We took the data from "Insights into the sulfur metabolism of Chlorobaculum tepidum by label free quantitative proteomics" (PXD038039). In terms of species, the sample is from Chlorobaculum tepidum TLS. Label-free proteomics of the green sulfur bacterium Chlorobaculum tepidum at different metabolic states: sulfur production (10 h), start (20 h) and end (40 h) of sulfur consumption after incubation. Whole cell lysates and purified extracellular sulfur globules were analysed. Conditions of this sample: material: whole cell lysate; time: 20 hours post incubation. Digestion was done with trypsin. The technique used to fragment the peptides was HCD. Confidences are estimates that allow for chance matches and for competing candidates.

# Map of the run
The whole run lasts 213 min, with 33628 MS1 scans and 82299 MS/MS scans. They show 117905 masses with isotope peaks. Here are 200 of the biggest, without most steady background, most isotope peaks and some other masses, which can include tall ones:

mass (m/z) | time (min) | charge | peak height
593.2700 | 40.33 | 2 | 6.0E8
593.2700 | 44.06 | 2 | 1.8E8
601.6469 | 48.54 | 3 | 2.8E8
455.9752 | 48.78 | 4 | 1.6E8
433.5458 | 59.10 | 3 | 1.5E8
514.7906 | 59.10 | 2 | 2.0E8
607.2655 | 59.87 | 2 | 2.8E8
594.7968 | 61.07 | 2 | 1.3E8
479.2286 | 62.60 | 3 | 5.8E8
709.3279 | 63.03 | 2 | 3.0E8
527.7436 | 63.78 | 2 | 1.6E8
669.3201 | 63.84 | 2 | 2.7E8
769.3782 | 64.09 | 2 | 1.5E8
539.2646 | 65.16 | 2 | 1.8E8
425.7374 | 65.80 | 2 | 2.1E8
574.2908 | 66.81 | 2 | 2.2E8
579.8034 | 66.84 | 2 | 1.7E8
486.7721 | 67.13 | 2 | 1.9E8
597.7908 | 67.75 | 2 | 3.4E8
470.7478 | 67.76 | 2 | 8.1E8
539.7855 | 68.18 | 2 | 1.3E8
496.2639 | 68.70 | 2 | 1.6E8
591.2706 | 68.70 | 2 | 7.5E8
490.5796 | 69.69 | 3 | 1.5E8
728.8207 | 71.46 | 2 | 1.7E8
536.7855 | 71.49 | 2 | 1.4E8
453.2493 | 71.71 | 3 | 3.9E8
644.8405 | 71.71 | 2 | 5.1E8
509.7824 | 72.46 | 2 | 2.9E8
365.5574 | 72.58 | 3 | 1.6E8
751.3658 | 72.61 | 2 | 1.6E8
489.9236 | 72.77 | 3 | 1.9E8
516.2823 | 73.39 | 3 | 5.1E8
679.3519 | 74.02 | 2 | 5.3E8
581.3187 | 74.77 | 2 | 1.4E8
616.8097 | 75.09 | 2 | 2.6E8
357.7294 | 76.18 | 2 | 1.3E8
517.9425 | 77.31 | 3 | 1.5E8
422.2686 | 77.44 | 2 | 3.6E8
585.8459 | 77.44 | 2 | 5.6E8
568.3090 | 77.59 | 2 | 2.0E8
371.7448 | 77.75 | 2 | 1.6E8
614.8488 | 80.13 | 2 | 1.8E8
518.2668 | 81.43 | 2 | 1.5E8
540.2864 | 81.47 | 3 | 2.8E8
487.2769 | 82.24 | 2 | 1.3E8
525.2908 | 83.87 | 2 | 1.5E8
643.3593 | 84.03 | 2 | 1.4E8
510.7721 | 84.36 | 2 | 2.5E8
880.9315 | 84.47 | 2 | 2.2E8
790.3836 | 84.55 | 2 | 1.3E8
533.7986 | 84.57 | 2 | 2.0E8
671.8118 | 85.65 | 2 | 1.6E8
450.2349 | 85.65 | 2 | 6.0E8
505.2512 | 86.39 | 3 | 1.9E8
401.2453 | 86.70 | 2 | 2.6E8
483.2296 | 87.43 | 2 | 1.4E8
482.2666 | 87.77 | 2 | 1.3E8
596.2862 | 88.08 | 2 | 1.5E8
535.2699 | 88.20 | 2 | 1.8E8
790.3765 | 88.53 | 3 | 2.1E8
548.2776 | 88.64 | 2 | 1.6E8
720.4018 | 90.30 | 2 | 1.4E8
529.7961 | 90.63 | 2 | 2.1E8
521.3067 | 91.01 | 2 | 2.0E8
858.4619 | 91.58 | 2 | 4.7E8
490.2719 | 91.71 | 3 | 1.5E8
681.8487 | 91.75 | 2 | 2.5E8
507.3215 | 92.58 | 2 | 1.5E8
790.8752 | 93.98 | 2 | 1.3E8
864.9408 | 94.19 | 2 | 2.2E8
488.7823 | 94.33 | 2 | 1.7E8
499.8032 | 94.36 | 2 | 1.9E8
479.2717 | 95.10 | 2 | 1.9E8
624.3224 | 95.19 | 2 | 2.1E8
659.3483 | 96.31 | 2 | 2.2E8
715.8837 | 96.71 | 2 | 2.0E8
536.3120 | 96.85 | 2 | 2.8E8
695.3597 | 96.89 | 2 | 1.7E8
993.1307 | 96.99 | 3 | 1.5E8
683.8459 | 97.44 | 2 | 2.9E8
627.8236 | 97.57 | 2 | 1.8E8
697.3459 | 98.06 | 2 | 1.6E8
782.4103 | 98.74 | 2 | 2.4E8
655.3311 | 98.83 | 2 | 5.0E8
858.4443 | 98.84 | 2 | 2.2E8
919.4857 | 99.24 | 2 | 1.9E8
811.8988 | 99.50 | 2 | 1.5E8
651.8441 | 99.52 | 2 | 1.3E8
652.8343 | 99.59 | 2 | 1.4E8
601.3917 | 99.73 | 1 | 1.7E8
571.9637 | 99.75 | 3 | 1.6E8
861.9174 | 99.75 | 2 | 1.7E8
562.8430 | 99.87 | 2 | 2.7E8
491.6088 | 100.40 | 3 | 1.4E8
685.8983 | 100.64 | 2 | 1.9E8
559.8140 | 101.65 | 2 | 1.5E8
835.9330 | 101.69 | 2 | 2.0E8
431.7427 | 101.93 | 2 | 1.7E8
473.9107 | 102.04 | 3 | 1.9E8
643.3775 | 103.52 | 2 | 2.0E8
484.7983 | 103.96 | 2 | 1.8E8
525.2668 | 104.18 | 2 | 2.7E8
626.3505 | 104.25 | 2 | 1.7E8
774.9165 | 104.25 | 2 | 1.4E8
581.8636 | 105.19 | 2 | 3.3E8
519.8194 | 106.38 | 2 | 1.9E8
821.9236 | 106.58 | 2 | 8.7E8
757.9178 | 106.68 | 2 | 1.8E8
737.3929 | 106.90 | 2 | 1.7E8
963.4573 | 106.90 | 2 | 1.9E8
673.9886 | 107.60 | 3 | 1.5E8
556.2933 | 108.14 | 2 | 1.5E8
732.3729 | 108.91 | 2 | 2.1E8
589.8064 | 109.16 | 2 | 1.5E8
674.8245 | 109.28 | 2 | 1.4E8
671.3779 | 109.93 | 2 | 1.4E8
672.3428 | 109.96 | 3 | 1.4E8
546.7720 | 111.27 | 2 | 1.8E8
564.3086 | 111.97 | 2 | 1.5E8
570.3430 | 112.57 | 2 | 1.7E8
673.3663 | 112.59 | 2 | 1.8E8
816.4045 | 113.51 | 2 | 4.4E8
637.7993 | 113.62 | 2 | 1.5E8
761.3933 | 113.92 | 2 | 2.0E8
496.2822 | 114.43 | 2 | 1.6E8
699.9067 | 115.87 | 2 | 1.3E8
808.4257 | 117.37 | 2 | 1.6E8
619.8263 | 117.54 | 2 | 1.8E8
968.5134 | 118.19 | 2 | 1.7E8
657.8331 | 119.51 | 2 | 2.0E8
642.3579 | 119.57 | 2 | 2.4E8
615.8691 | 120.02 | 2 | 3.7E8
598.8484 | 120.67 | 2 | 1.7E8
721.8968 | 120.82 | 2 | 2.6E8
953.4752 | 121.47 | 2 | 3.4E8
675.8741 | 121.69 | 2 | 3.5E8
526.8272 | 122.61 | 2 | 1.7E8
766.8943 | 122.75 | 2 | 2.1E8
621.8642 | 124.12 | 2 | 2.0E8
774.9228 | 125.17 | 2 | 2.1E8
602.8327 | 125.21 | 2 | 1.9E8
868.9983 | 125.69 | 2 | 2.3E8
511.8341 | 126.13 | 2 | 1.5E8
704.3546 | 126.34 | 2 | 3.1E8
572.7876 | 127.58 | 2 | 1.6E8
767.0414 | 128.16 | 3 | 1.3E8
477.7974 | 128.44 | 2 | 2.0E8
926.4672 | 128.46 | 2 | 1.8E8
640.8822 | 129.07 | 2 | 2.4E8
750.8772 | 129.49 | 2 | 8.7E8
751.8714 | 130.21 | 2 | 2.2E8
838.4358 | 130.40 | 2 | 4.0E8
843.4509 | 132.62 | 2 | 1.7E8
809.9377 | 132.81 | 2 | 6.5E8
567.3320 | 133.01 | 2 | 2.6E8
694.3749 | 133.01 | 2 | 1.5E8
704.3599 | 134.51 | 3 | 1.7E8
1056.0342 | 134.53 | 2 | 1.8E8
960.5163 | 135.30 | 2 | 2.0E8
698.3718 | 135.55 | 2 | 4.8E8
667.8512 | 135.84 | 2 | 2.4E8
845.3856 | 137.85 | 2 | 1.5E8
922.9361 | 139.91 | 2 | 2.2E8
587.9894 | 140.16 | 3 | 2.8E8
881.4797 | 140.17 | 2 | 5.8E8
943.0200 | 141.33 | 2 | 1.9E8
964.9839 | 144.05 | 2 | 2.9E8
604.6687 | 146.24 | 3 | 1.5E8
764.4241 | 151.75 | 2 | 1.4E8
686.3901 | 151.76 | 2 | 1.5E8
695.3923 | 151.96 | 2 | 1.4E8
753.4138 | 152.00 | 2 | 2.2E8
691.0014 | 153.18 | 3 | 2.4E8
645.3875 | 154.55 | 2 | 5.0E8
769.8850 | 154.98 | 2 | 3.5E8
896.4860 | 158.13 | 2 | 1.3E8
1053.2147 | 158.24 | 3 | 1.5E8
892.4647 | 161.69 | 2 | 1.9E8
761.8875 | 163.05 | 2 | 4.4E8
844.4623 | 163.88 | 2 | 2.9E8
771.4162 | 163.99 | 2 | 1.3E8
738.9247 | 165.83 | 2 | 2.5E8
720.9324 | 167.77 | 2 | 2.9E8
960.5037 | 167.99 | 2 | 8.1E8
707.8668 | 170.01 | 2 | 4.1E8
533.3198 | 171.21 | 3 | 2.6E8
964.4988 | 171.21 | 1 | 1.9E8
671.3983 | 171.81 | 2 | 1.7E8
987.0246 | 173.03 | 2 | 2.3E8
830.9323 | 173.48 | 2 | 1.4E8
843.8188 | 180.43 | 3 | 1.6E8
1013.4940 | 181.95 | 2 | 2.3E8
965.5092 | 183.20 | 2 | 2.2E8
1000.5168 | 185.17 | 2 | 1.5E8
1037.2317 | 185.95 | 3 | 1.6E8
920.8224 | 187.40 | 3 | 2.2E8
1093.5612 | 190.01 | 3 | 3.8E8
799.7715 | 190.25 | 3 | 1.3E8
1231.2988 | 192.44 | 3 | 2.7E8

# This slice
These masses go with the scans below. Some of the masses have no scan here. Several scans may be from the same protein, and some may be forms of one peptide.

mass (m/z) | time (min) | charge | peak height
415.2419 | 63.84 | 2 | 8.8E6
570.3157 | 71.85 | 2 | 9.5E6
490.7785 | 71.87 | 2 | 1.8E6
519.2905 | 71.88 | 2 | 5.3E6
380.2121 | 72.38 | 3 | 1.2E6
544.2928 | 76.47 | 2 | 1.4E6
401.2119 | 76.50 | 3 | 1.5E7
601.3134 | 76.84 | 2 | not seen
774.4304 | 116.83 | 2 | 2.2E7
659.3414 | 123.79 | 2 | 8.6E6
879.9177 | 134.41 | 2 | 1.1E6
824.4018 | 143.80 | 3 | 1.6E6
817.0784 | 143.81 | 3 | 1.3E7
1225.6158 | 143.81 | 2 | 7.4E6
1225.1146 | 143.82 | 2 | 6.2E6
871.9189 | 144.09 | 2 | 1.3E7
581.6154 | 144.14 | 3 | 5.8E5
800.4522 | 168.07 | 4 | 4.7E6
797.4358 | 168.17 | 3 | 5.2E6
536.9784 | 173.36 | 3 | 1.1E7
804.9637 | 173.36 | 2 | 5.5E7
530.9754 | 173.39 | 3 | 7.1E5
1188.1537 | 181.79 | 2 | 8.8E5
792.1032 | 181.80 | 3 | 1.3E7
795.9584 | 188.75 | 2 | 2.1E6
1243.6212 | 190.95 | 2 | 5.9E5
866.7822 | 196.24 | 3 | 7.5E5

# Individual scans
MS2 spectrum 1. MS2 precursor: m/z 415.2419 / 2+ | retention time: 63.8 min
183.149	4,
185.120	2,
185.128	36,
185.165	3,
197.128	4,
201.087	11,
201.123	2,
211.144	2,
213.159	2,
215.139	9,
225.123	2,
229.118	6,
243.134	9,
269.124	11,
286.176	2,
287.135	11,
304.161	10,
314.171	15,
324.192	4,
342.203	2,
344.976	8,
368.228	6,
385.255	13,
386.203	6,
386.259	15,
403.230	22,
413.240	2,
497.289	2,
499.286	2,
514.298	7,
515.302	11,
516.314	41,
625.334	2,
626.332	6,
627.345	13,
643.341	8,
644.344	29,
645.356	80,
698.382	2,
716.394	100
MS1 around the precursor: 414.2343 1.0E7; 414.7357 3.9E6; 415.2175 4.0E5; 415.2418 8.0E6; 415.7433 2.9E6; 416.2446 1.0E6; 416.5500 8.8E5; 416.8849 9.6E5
Identified fragments:
304.161 y2
403.230 y3
516.314 y4
645.356 y5
716.394 y6
185.128 b2
314.171 b3
287.135 y2-NH3
386.203 y3-NH3
499.286 y4-NH3
627.345 y5-H2O
698.382 y6-H2O
286.176 a3
185.165 internal LV-CO
201.087 internal AE
201.123 internal VE-CO
213.159 internal LV
215.139 internal EL-CO
225.123 internal EL-H2O
229.118 internal VE
243.134 internal EL
324.192 internal ELV-H2O
342.203 internal ELV
413.240 internal AELV
Leading candidate: IAELVER, very strong
From: Malate dehydrogenase (mdh, P80039)

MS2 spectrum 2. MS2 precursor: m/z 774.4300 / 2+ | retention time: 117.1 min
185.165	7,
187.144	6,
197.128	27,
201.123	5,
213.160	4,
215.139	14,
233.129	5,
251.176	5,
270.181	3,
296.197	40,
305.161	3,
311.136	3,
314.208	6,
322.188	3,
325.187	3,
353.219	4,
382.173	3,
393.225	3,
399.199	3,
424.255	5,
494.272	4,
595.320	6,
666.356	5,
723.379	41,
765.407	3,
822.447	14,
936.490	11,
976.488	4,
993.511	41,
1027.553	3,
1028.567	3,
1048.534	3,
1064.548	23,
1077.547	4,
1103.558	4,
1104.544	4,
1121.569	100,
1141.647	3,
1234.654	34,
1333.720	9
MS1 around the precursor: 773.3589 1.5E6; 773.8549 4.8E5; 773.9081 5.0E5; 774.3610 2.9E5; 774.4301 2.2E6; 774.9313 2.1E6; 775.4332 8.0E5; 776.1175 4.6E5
Identified fragments:
322.188 y2
393.225 y3
494.272 y4
595.320 y5
666.356 y6
723.379 y7
822.447 y8
936.490 y9
993.511 y10
1064.548 y11
1121.569 y12
1234.654 y13
1333.720 y14
215.139 b2
314.208 b3
305.161 y2-NH3
976.488 y10-NH3
1103.558 y12-H2O
1104.544 y12-NH3
197.128 b2-H2O
296.197 b3-H2O
187.144 a2
185.165 internal VI-CO
201.123 internal TV
213.160 internal VI
270.181 internal VIG
Leading candidate: ITVIGAGNVGATTAFR, very strong
From: Malate dehydrogenase (mdh, P80039)

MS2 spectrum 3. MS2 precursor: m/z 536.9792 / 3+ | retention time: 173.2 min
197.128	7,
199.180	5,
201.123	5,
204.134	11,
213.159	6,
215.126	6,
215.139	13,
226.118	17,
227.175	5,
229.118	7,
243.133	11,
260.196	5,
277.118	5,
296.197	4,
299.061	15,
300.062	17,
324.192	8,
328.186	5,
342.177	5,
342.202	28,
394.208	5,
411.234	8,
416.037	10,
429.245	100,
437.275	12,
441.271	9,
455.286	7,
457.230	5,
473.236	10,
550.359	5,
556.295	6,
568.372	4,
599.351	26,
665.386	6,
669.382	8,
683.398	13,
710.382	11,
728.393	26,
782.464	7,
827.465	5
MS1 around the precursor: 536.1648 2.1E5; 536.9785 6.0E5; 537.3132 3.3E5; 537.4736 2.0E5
Identified fragments:
204.134 y2
429.245 y4
215.126 y4²⁺
599.351 y6
728.393 y7
827.465 y8
243.133 b2
342.202 b3
455.286 b4
568.372 b5
683.398 b6
782.464 b7
411.234 y4-H2O
710.382 y7-H2O
324.192 b3-H2O
437.275 b4-H2O
550.359 b5-H2O
665.386 b6-H2O
215.139 a2
199.180 internal LL-CO
201.123 internal LD-CO
213.159 internal LV
226.118 internal PQ
227.175 internal LL
229.118 internal LD
328.186 internal LDV
441.271 internal VLLD
Leading candidate: ELVLLDVVEGIPQGK, very strong
From: Malate dehydrogenase (mdh, P80039)

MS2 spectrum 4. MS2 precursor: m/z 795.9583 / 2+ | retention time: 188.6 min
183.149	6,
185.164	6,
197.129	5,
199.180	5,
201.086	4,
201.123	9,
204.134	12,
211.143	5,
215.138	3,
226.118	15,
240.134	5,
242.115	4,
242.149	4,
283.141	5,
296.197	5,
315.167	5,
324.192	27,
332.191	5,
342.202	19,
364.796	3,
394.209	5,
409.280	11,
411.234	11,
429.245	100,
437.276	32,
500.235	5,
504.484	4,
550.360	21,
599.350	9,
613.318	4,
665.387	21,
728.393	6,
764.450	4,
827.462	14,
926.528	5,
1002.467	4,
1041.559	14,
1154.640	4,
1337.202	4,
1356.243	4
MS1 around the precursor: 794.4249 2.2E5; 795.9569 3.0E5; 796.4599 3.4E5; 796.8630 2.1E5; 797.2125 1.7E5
Relative to scan 3, this peptide measures about 18.01 Da lighter. Shared peaks include scan 3's y2, y4, y6, y7 and y8. Shifted by that mass: that scan's b3 to 324.192, b4 to 437.276, b5 to 550.360, b6 to 665.387, b7 to 764.450.
Identified fragments:
204.134 y2
332.191 y3
429.245 y4
599.350 y6
728.393 y7
827.462 y8
926.528 y9
1041.559 y10
1154.640 y11
324.192 b3
437.276 b4
550.360 b5
665.387 b6
764.450 b7
315.167 y3-NH3
411.234 y4-H2O
197.129 a2
296.197 a3
409.280 a4
183.149 internal IP-CO
211.143 internal IP
226.118 internal PQ
283.141 internal PQG
342.202 internal LLD
Leading candidate: [Glu->pyro-Glu]-ELVLLDVVEGIPQGK, moderate
From: Malate dehydrogenase (mdh, P80039), if the peptide is right

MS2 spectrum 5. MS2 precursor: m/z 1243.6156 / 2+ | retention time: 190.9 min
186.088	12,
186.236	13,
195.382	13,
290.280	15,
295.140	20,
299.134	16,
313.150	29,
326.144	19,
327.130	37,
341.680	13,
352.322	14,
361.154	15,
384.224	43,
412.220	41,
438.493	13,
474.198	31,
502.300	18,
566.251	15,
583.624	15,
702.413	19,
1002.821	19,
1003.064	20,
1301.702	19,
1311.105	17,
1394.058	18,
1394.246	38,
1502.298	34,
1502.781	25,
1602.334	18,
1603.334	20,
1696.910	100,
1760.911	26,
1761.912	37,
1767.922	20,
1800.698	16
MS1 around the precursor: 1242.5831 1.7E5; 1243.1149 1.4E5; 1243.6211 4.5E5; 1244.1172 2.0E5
Identified fragments:
502.300 y4
702.413 y6
1760.911 y16
186.088 b2
1696.910 y16-CH4SO
326.144 b4-H2O
327.130 b4-NH3
474.198 b5-NH3
1761.912 y16 M+1
Leading candidate: QGSAFYAPATSVVEM[Oxidation]VESIVLDR via the M+1 peak, weak
From: Malate dehydrogenase (mdh, P80039), if the peptide is right

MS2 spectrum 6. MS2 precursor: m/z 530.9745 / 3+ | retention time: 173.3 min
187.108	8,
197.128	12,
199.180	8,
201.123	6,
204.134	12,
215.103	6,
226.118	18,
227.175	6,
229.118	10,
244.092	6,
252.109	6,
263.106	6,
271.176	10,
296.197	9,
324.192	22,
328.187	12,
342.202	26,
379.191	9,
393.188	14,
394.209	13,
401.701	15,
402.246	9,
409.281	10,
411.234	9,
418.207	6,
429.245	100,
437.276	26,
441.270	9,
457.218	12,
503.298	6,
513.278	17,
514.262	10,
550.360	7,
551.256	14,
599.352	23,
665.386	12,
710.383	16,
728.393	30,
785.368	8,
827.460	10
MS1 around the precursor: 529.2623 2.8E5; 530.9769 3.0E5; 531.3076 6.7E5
Relative to scan 3, this peptide measures about 18.01 Da lighter. Recurring here: scan 3's y2, y4, y6, y7 and y8. Shifted by that mass: that scan's b3 to 324.192, b4 to 437.276, b5 to 550.360, b6 to 665.386.
Identified fragments:
204.134 y2
429.245 y4
599.352 y6
728.393 y7
827.460 y8
324.192 b3
437.276 b4
550.360 b5
665.386 b6
187.108 y2-NH3
411.234 y4-H2O
710.383 y7-H2O
197.128 a2
296.197 a3
409.281 a4
199.180 internal LL-CO
201.123 internal LD-CO
215.103 internal DV
226.118 internal PQ
227.175 internal LL
229.118 internal LD
328.187 internal LDV
342.202 internal LLD
441.270 internal VLLD
Leading candidate: [Glu->pyro-Glu]-ELVLLDVVEGIPQGK, moderate
From: Malate dehydrogenase (mdh, P80039), if the peptide is right

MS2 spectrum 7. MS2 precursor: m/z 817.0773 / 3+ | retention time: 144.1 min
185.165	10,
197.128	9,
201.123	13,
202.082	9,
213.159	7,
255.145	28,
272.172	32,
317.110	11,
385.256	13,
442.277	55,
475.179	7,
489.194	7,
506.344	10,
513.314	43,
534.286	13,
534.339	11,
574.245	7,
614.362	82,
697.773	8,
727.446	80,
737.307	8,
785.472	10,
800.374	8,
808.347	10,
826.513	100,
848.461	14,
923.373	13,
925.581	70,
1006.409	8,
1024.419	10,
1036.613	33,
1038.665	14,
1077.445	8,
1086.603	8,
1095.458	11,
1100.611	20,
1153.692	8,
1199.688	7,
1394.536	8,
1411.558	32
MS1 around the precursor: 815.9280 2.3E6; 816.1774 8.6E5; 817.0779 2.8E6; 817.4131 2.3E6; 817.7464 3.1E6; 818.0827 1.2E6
Identified fragments:
272.172 y2
385.256 y3
442.277 y4
513.314 y5
614.362 y6
727.446 y7
826.513 y8
925.581 y9
1038.665 y10
1153.692 y11
201.123 b2
574.245 b6
737.307 b7
808.347 b8
923.373 b9
1024.419 b10
1095.458 b11
1411.558 b14
255.145 y2-NH3
1006.409 b10-H2O
1077.445 b11-H2O
1394.536 b14-NH3
185.165 internal IV-CO
202.082 internal SN
213.159 internal IV
317.110 internal SND
Leading candidate: VTGSNDYADTANSDIVVITAGLPR, very strong
From: Malate dehydrogenase (mdh, P80039)

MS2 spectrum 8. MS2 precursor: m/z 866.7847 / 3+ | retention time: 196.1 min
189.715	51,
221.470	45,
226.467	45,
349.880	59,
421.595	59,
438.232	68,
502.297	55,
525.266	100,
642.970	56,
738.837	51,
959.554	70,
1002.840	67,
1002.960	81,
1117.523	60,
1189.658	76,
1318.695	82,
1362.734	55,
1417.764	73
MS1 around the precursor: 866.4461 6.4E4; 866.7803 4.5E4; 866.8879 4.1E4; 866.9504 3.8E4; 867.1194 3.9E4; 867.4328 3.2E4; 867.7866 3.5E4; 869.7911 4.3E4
Identified fragments:
959.554 y8
1189.658 y10
1318.695 y11
1417.764 y12
Leading candidate: QGSAFYAPATSVVEMVESIVLDRK via the M+1 peak, weak
From: Malate dehydrogenase (mdh, P80039), if the peptide is right

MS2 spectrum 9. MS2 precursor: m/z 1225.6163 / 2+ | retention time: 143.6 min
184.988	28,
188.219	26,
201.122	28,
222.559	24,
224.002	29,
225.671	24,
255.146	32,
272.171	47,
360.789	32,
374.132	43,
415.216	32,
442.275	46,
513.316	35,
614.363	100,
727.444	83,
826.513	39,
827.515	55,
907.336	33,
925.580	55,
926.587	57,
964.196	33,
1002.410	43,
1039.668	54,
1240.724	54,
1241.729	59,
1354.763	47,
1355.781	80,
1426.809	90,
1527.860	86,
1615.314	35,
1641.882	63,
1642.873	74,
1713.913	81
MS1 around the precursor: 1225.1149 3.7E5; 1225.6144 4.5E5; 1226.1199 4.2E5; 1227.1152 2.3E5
Identified fragments:
272.171 y2
442.275 y4
513.316 y5
614.363 y6
727.444 y7
826.513 y8
925.580 y9
1240.724 y12
1354.763 y13
1641.882 y16
201.122 b2
255.146 y2-NH3
374.132 internal GSND
415.216 internal SDIV
827.515 y8 M+1
926.587 y9 M+1
1241.729 y12 M+1
1642.873 y16 M+1
Leading candidate: VTGSNDYADTANSDIVVITAGLPR via the M+1 peak, strong
From: Malate dehydrogenase (mdh, P80039)

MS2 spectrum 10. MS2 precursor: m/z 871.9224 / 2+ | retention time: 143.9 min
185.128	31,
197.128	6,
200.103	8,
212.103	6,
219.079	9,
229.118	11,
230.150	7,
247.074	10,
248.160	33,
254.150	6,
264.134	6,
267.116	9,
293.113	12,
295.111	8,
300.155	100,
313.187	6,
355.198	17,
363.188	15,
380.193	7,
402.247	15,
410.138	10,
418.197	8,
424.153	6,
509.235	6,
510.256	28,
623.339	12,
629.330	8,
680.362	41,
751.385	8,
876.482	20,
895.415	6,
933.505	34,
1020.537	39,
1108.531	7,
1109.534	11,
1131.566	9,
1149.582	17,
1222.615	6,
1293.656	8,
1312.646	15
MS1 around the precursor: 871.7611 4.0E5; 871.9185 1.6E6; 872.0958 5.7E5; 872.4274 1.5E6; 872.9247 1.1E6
Identified fragments:
248.160 y2
363.188 y3
510.256 y4
623.339 y5
680.362 y6
876.482 y8
933.505 y9
1020.537 y10
1149.582 y11
1312.646 y12
185.128 b2
300.155 b3
230.150 y2-H2O
1131.566 y11-H2O
197.128 internal PV
219.079 internal DM-CO
229.118 internal LD
247.074 internal DM
254.150 internal GPV
267.116 internal MY-CO
293.113 internal YE
295.111 internal MY
410.138 internal DMY
424.153 internal MYE
629.330 internal PVGLFD
Leading candidate: ALDMYESGPVGLFDTK, very strong
From: Malate dehydrogenase (mdh, P80039)

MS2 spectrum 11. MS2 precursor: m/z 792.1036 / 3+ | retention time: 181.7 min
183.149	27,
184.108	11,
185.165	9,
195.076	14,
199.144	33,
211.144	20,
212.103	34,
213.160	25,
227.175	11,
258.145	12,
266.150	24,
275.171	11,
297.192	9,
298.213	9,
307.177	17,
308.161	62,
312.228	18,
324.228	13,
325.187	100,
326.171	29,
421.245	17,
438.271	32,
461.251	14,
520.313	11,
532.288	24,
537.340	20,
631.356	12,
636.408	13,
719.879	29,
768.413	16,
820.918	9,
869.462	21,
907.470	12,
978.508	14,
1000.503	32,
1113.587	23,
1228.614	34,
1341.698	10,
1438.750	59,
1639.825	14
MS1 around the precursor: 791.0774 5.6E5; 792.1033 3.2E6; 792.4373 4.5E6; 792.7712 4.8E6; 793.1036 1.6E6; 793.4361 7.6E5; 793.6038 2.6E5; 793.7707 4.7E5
Identified fragments:
275.171 y2
461.251 y3
532.288 y4
631.356 y5
768.413 y6
869.462 y7
1000.503 y8
1113.587 y9
1228.614 y10
1341.698 y11
1438.750 y12
719.879 y12²⁺
1639.825 y14
212.103 b2
325.187 b3
438.271 b4
537.340 b5
636.408 b6
258.145 y2-NH3
195.076 b2-NH3
307.177 b3-H2O
308.161 b3-NH3
421.245 b4-NH3
520.313 b5-NH3
184.108 a2
297.192 a3
183.149 internal PI-CO
185.165 internal IV-CO
199.144 internal VV
211.144 internal PI
213.160 internal IV
227.175 internal II
298.213 internal VVV
312.228 internal IVV
324.228 internal PII
326.171 internal PLD
Leading candidate: NPIIVVVSNPLDIMTHVAWQK, very strong
From: Malate dehydrogenase (mdh, P80039)

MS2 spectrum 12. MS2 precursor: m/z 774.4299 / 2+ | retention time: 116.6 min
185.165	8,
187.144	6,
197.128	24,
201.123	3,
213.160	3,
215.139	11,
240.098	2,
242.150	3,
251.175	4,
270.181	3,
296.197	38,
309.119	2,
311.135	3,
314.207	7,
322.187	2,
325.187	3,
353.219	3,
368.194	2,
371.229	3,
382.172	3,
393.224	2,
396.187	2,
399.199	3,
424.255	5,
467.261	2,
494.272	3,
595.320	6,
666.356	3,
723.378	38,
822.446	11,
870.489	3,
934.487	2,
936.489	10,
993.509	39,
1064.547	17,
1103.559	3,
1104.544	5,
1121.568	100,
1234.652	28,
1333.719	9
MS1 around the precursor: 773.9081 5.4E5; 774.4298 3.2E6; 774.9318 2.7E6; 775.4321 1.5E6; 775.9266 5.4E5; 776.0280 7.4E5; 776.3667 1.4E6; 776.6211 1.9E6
Same precursor as scan 2. Shared peaks include scan 2's y7, y8, y9, y10, y11, y12, y13 and y14.
Identified fragments:
322.187 y2
393.224 y3
494.272 y4
595.320 y5
666.356 y6
723.378 y7
822.446 y8
936.489 y9
993.509 y10
1064.547 y11
1121.568 y12
1234.652 y13
1333.719 y14
215.139 b2
314.207 b3
1103.559 y12-H2O
1104.544 y12-NH3
197.128 b2-H2O
296.197 b3-H2O
187.144 a2
185.165 internal VI-CO
201.123 internal TV
213.160 internal VI
242.150 internal IGA
270.181 internal VIG
371.229 internal TVIG
Leading candidate: ITVIGAGNVGATTAFR, very strong
From: Malate dehydrogenase (mdh, P80039)

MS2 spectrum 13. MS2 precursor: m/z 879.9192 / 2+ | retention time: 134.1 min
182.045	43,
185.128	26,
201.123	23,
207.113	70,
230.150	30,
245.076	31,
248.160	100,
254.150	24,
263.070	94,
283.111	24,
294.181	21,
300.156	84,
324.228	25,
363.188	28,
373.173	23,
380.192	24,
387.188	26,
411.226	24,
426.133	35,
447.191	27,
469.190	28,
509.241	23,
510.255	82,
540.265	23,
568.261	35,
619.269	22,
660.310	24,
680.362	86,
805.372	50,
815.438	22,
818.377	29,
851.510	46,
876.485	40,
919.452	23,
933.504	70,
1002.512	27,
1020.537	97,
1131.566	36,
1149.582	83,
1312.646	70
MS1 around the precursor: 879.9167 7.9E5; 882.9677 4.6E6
Relative to scan 10, the neutral mass is about 15.99 Da heavier. The peaks in common include that scan's y3, y4, y6, y8, y9, y10, y11 and y12.
Identified fragments:
248.160 y2
363.188 y3
510.255 y4
680.362 y6
876.485 y8
933.504 y9
1020.537 y10
1149.582 y11
1312.646 y12
185.128 b2
300.156 b3
447.191 b4
230.150 y2-H2O
1131.566 y11-H2O
254.150 internal GPV
263.070 internal DM[Oxidation]
426.133 internal DM[Oxidation]Y
Leading candidate: ALDM[Oxidation]YESGPVGLFDTK, very strong
From: Malate dehydrogenase (mdh, P80039)

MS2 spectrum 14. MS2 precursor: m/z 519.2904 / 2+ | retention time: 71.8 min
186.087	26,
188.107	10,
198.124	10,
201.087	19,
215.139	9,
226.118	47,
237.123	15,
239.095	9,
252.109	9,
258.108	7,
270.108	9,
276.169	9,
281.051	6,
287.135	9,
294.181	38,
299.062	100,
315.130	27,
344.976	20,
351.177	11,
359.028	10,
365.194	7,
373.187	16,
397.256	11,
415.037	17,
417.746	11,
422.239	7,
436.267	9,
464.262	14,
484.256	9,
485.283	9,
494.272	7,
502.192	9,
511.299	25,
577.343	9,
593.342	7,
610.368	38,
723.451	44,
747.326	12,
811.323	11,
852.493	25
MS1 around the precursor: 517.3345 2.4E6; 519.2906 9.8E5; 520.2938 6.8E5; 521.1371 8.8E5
Identified fragments:
397.256 y3
511.299 y4
610.368 y5
723.451 y6
852.493 y7
186.087 b3
315.130 b4
494.272 y4-NH3
593.342 y5-NH3
417.746 y7-H2O²⁺
287.135 a4
258.108 internal GAE
351.177 internal VNH
365.194 internal NHL
464.262 internal IVNH
Leading candidate: GGAEIVNHLK, very strong
From: Malate dehydrogenase (mdh, P80039)

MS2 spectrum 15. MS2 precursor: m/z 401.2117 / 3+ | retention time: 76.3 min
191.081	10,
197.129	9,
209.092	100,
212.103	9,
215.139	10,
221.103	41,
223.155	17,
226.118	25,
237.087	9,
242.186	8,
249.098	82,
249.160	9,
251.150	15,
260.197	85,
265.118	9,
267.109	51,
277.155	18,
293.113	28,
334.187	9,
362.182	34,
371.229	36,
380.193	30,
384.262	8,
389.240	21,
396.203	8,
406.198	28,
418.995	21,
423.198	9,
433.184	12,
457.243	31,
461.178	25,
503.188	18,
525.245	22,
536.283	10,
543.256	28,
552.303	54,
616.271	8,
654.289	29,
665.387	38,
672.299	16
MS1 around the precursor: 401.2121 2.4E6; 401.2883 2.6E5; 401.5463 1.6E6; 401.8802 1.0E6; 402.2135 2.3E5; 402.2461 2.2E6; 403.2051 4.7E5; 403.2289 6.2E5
Identified fragments:
260.197 y2
389.240 y3
552.303 y4
665.387 y5
242.186 y2-H2O
371.229 y3-H2O
457.243 y7-H2O²⁺
362.182 internal EHI-H2O
380.193 internal EHI
406.198 internal IYE
423.198 internal GVEH
543.256 internal EHIY
Leading candidate: NGVEHIYEIK, strong
From: Malate dehydrogenase (mdh, P80039)

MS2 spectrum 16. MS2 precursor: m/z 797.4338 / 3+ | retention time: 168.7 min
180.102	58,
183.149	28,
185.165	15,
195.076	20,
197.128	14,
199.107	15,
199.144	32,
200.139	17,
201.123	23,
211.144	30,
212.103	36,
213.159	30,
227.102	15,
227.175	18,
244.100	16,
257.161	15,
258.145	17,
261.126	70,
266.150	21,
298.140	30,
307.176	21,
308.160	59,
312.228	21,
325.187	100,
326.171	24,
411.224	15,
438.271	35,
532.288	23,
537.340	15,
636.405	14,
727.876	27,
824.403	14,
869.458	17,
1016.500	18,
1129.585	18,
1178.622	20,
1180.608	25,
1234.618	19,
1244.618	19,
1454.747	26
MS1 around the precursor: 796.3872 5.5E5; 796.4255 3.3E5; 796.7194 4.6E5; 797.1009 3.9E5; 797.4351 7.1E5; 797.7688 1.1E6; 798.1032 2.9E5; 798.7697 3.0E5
Compared with scan 11, the neutral mass is about 15.99 Da heavier. Recurring here: scan 11's b2, b3, b4, b5, b6, y4 and y7. Shifted by that mass, divided by the ion's charge: that scan's y8 to 1016.500, y9 to 1129.585, y10 to 1244.618, y12 to 1454.747, y12²⁺ to 727.876.
Identified fragments:
532.288 y4
869.458 y7
1016.500 y8
1129.585 y9
1244.618 y10
1454.747 y12
727.876 y12²⁺
212.103 b2
325.187 b3
438.271 b4
537.340 b5
636.405 b6
257.161 y2-H2O
258.145 y2-NH3
1180.608 y10-CH4SO
195.076 b2-NH3
307.176 b3-H2O
308.160 b3-NH3
183.149 internal PI-CO
185.165 internal IV-CO
199.144 internal VV
211.144 internal PI
213.159 internal IV
227.175 internal II
261.126 internal IM[Oxidation]
312.228 internal IVV
326.171 internal PLD
Leading candidate: NPIIVVVSNPLDIM[Oxidation]THVAWQK, very strong
From: Malate dehydrogenase (mdh, P80039)

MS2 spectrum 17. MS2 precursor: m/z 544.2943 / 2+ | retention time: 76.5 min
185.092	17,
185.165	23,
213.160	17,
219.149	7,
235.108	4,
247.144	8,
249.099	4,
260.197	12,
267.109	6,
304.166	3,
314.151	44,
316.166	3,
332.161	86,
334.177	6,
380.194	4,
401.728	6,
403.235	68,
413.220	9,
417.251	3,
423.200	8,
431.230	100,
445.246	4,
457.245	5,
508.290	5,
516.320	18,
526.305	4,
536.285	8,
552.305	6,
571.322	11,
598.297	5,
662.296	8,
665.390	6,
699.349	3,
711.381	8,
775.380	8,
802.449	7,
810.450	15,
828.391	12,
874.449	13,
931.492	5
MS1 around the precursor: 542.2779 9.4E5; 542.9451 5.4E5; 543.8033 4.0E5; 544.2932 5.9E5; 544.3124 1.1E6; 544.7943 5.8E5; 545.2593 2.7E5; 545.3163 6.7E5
Compared with scan 15, the neutral mass is about 114.04 Da lighter. The two peak together, so the shorter may have broken off the longer in the ion source. Shared peaks include that scan's y2, y4 and y5.
Identified fragments:
260.197 y2
552.305 y4
665.390 y5
802.449 y6
401.728 y6²⁺
931.492 y7
423.200 b4
536.285 b5
699.349 b6
828.391 b7
457.245 y7-H2O²⁺
508.290 a5
Leading candidate: GVEHIYEIK, strong
From: Malate dehydrogenase (mdh, P80039)

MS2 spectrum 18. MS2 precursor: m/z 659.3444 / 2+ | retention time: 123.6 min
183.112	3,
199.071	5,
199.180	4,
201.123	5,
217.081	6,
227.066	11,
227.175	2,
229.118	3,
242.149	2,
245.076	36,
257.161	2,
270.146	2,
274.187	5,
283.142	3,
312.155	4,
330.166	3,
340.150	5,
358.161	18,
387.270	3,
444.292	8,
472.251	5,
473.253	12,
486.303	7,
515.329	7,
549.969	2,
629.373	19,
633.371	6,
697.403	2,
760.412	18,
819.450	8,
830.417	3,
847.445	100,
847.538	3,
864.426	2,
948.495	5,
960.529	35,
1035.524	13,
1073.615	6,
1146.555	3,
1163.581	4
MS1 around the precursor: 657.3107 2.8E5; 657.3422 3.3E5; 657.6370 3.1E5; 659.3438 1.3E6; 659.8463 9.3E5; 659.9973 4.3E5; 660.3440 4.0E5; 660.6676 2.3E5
Identified fragments:
274.187 y2
387.270 y3
444.292 y4
515.329 y5
629.373 y6
760.412 y7
847.445 y8
960.529 y9
1073.615 y10
245.076 b2
358.161 b3
257.161 y2-NH3
830.417 y8-NH3
472.251 y9-NH3²⁺
227.066 b2-H2O
340.150 b3-H2O
217.081 a2
330.166 a3
183.112 internal LS-H2O
199.180 internal LL-CO
201.123 internal LS
227.175 internal LL
229.118 internal DL
242.149 internal AGI
Leading candidate: EDLLSMNAGIVR, very strong
From: Malate dehydrogenase (mdh, P80039)
Probably mixed in: GPQSEWFPTIR, charge 2, m/z 659.34; its peaks: b3 283.142, y4 486.303, y5 633.371, y6 819.450, y7 948.495, y8 1035.524, y9 1163.581

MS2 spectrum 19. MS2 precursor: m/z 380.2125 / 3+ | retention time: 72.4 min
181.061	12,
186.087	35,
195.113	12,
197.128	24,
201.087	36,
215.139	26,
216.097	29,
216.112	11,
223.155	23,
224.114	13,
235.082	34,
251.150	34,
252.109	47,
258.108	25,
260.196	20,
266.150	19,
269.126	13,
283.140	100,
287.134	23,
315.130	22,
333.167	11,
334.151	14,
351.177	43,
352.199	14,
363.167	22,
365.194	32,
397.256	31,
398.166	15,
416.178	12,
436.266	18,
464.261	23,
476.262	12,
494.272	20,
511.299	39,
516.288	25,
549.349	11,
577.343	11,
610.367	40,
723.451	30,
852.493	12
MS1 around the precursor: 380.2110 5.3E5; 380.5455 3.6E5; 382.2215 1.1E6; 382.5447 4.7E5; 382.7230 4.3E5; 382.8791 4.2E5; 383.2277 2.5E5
Relative to scan 14, this peptide measures about 101.05 Da heavier. The peaks in common include that scan's y3, y4, y5, y6 and y7. Moved by the same mass: scan 14's b3 to 287.134 (b4 here), b4 to 416.178 (b5 here).
Identified fragments:
260.196 y2
397.256 y3
511.299 y4
610.367 y5
723.451 y6
852.493 y7
216.097 b3
287.134 b4
416.178 b5
494.272 y4-NH3
269.126 b4-H2O
398.166 b5-H2O
186.087 internal GGA
258.108 internal GAE
315.130 internal GGAE
351.177 internal VNH
365.194 internal NHL
464.261 internal IVNH
Leading candidate: TGGAEIVNHLK, very strong
From: Malate dehydrogenase (mdh, P80039)

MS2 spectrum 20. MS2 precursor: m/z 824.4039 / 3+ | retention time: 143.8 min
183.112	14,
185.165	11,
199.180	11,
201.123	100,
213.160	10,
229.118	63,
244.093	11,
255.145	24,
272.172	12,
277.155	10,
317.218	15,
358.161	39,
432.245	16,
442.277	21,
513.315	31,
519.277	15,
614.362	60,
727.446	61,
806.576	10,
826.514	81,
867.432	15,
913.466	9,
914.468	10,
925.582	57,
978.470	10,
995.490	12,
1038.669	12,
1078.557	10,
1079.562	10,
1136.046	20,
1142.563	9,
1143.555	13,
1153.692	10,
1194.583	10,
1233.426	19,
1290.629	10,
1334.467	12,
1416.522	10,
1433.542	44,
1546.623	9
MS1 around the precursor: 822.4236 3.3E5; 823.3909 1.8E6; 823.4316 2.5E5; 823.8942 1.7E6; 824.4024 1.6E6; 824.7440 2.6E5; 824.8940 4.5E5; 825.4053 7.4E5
Identified fragments:
272.172 y2
442.277 y4
513.315 y5
614.362 y6
727.446 y7
826.514 y8
925.582 y9
1038.669 y10
1153.692 y11
1136.046 y22²⁺
201.123 b2
1433.542 b14
1546.623 b15
255.145 y2-NH3
183.112 b2-H2O
1416.522 b14-NH3
185.165 internal IV-CO
213.160 internal IV
229.118 internal DI
Leading candidate: VTGSNDYADTANSDIVVITAGLPR with a sodium ion in place of a proton (+21.982 Da); the site is not settled, weak
From: Malate dehydrogenase (mdh, P80039), if the peptide is right

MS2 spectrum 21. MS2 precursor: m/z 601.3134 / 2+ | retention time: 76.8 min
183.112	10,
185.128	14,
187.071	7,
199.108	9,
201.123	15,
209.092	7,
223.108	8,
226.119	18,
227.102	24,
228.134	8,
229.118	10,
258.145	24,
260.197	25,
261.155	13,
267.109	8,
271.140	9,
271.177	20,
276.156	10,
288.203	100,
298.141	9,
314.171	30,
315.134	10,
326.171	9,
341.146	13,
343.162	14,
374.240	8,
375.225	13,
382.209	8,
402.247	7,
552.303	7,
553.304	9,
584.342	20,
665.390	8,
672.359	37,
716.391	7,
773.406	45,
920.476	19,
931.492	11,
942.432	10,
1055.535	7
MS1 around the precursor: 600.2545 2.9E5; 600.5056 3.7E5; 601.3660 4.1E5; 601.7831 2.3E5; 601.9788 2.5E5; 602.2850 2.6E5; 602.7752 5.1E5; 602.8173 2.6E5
Same neutral mass as scan 15, at another charge. The peaks in common include scan 15's y2, y4 and y5.
Identified fragments:
260.197 y2
552.303 y4
665.390 y5
931.492 y7
271.140 b3
942.432 b8
Leading candidate: NGVEHIYEIK, strong
From: Malate dehydrogenase (mdh, P80039)

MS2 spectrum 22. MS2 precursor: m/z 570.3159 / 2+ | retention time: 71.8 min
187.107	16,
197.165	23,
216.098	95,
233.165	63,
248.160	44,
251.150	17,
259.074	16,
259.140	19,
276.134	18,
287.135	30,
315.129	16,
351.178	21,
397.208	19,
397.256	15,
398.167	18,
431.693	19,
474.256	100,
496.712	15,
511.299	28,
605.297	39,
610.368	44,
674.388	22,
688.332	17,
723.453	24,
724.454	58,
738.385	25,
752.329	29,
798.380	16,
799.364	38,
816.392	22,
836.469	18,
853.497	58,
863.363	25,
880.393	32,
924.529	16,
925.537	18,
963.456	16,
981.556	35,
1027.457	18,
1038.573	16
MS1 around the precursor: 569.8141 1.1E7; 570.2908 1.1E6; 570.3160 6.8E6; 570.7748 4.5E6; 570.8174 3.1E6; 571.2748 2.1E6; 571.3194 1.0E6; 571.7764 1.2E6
Identified fragments:
397.256 y3
511.299 y4
610.368 y5
723.453 y6
216.098 b3
287.135 b4
398.167 b5-H2O
259.140 a4
315.129 internal GGAE
351.178 internal VNH
724.454 y6 M+1
Leading candidate: TGGAEIVNHLK via the M+1 peak, very strong
From: Malate dehydrogenase (mdh, P80039)

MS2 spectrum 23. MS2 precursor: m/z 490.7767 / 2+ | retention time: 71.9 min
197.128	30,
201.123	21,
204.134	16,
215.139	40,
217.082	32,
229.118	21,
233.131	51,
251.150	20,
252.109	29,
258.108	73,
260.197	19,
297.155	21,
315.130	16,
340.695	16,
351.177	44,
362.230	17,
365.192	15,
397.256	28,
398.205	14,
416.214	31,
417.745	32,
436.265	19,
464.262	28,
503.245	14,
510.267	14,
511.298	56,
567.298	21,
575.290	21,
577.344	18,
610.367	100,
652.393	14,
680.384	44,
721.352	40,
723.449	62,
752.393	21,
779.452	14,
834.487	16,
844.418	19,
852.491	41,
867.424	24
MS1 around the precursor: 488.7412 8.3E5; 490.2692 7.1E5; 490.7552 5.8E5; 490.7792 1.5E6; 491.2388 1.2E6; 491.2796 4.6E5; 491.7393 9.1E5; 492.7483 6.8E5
Relative to scan 14, this peptide measures about 57.03 Da lighter. The two peak together, so the shorter may have broken off the longer in the ion source. The peaks in common include that scan's y3, y4, y5, y6 and y7. Moved by the same mass: that scan's b4 to 258.108 (b3 here).
Identified fragments:
260.197 y2
397.256 y3
511.298 y4
610.367 y5
723.449 y6
362.230 y6²⁺
852.491 y7
258.108 b3
834.487 y7-H2O
417.745 y7-H2O²⁺
251.150 internal HL
252.109 internal NH
351.177 internal VNH
365.192 internal NHL
464.262 internal IVNH
Leading candidate: GAEIVNHLK, strong
From: Malate dehydrogenase (mdh, P80039)

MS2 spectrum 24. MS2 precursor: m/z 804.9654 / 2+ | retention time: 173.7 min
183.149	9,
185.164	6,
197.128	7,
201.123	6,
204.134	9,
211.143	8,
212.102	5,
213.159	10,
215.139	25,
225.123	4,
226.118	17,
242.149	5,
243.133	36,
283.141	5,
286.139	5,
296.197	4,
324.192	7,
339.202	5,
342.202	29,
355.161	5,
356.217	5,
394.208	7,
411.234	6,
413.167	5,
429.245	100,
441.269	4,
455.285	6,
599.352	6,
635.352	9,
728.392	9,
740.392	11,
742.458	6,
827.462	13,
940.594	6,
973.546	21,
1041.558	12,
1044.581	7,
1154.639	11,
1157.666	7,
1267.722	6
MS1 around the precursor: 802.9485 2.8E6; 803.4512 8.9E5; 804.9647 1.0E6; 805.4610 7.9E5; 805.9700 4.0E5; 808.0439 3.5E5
Same neutral mass as scan 3, in a different charge state. Recurring here: that scan's b2, b3, b4, y2, y4, y6, y7 and y8.
Identified fragments:
204.134 y2
429.245 y4
599.352 y6
728.392 y7
827.462 y8
1041.558 y10
1154.639 y11
1267.722 y12
243.133 b2
342.202 b3
455.285 b4
411.234 y4-H2O
225.123 b2-H2O
324.192 b3-H2O
215.139 a2
183.149 internal IP-CO
185.164 internal LV-CO
211.143 internal IP
213.159 internal LV
226.118 internal PQ
283.141 internal PQG
286.139 internal VEG
339.202 internal IPQ
441.269 internal VLLD
Leading candidate: ELVLLDVVEGIPQGK, very strong
From: Malate dehydrogenase (mdh, P80039)

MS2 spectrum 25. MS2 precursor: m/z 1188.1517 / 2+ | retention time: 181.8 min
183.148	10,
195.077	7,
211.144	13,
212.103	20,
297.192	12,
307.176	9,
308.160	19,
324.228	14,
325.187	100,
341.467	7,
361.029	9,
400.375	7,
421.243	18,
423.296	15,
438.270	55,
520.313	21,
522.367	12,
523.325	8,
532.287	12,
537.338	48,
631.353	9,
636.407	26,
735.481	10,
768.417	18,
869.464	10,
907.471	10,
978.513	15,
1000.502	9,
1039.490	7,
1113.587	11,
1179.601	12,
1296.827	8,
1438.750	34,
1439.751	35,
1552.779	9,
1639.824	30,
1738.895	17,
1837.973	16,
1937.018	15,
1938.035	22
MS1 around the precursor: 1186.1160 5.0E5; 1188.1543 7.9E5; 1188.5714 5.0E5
Identified fragments:
532.287 y4
631.353 y5
768.417 y6
869.464 y7
1000.502 y8
1113.587 y9
1438.750 y12
1552.779 y13
1639.824 y14
1738.895 y15
1837.973 y16
1937.018 y17
212.103 b2
325.187 b3
438.270 b4
537.338 b5
636.407 b6
735.481 b7
195.077 b2-NH3
307.176 b3-H2O
308.160 b3-NH3
421.243 b4-NH3
520.313 b5-NH3
297.192 a3
183.148 internal PI-CO
211.144 internal PI
324.228 internal PII
423.296 internal PIIV
522.367 internal PIIVV
1439.751 y12 M+1
1938.035 y17 M+1
Leading candidate: NPIIVVVSNPLDIMTHVAWQK via the M+1 peak, very strong
From: Malate dehydrogenase (mdh, P80039)

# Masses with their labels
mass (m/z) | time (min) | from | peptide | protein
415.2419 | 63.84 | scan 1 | IAELVER | mdh
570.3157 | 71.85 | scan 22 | TGGAEIVNHLK via the M+1 peak | mdh
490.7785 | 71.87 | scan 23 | GAEIVNHLK | mdh
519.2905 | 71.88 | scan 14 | GGAEIVNHLK | mdh
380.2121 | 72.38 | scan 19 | TGGAEIVNHLK | mdh
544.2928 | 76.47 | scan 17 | GVEHIYEIK | mdh
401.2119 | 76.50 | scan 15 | NGVEHIYEIK | mdh
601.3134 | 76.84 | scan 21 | NGVEHIYEIK | mdh
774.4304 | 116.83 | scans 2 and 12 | ITVIGAGNVGATTAFR | mdh
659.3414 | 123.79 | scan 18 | EDLLSMNAGIVR | mdh
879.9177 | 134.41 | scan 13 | ALDM[Oxidation]YESGPVGLFDTK | mdh
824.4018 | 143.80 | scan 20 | VTGSNDYADTANSDIVVITAGLPR with a sodium ion in place of a proton (+21.982 Da); the site is not settled (only a guess) | mdh, if the peptide is right
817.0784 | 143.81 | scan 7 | VTGSNDYADTANSDIVVITAGLPR | mdh
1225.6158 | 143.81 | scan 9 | VTGSNDYADTANSDIVVITAGLPR via the M+1 peak | mdh
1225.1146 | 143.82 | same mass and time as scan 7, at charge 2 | VTGSNDYADTANSDIVVITAGLPR | mdh
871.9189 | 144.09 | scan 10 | ALDMYESGPVGLFDTK | mdh
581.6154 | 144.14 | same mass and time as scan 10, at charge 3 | ALDMYESGPVGLFDTK | mdh
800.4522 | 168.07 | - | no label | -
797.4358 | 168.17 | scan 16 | NPIIVVVSNPLDIM[Oxidation]THVAWQK | mdh
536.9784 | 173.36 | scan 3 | ELVLLDVVEGIPQGK | mdh
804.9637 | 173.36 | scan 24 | ELVLLDVVEGIPQGK | mdh
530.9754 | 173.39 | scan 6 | [Glu->pyro-Glu]-ELVLLDVVEGIPQGK (uncertain) | mdh, if the peptide is right
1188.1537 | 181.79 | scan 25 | NPIIVVVSNPLDIMTHVAWQK via the M+1 peak | mdh
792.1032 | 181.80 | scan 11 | NPIIVVVSNPLDIMTHVAWQK | mdh
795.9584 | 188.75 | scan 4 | [Glu->pyro-Glu]-ELVLLDVVEGIPQGK (uncertain) | mdh, if the peptide is right
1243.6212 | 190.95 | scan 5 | QGSAFYAPATSVVEM[Oxidation]VESIVLDR via the M+1 peak (uncertain) | mdh, if the peptide is right
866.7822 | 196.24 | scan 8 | QGSAFYAPATSVVEMVESIVLDRK via the M+1 peak (uncertain) | mdh, if the peptide is right

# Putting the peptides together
- Scans 1, 2, 3, 7, 9, 10, 11, 12, 13, 14, 15, 16, 17, 18, 19, 21, 22, 23, 24 and 25: 12 peptides of Malate dehydrogenase (mdh, P80039). These scans cover residues 3-18, 27-81, 88-99, 111-131, 201-207, 210-220 and 273-282 of its 310 residues. Scans 4, 5, 6, 8 and 20 may belong here too.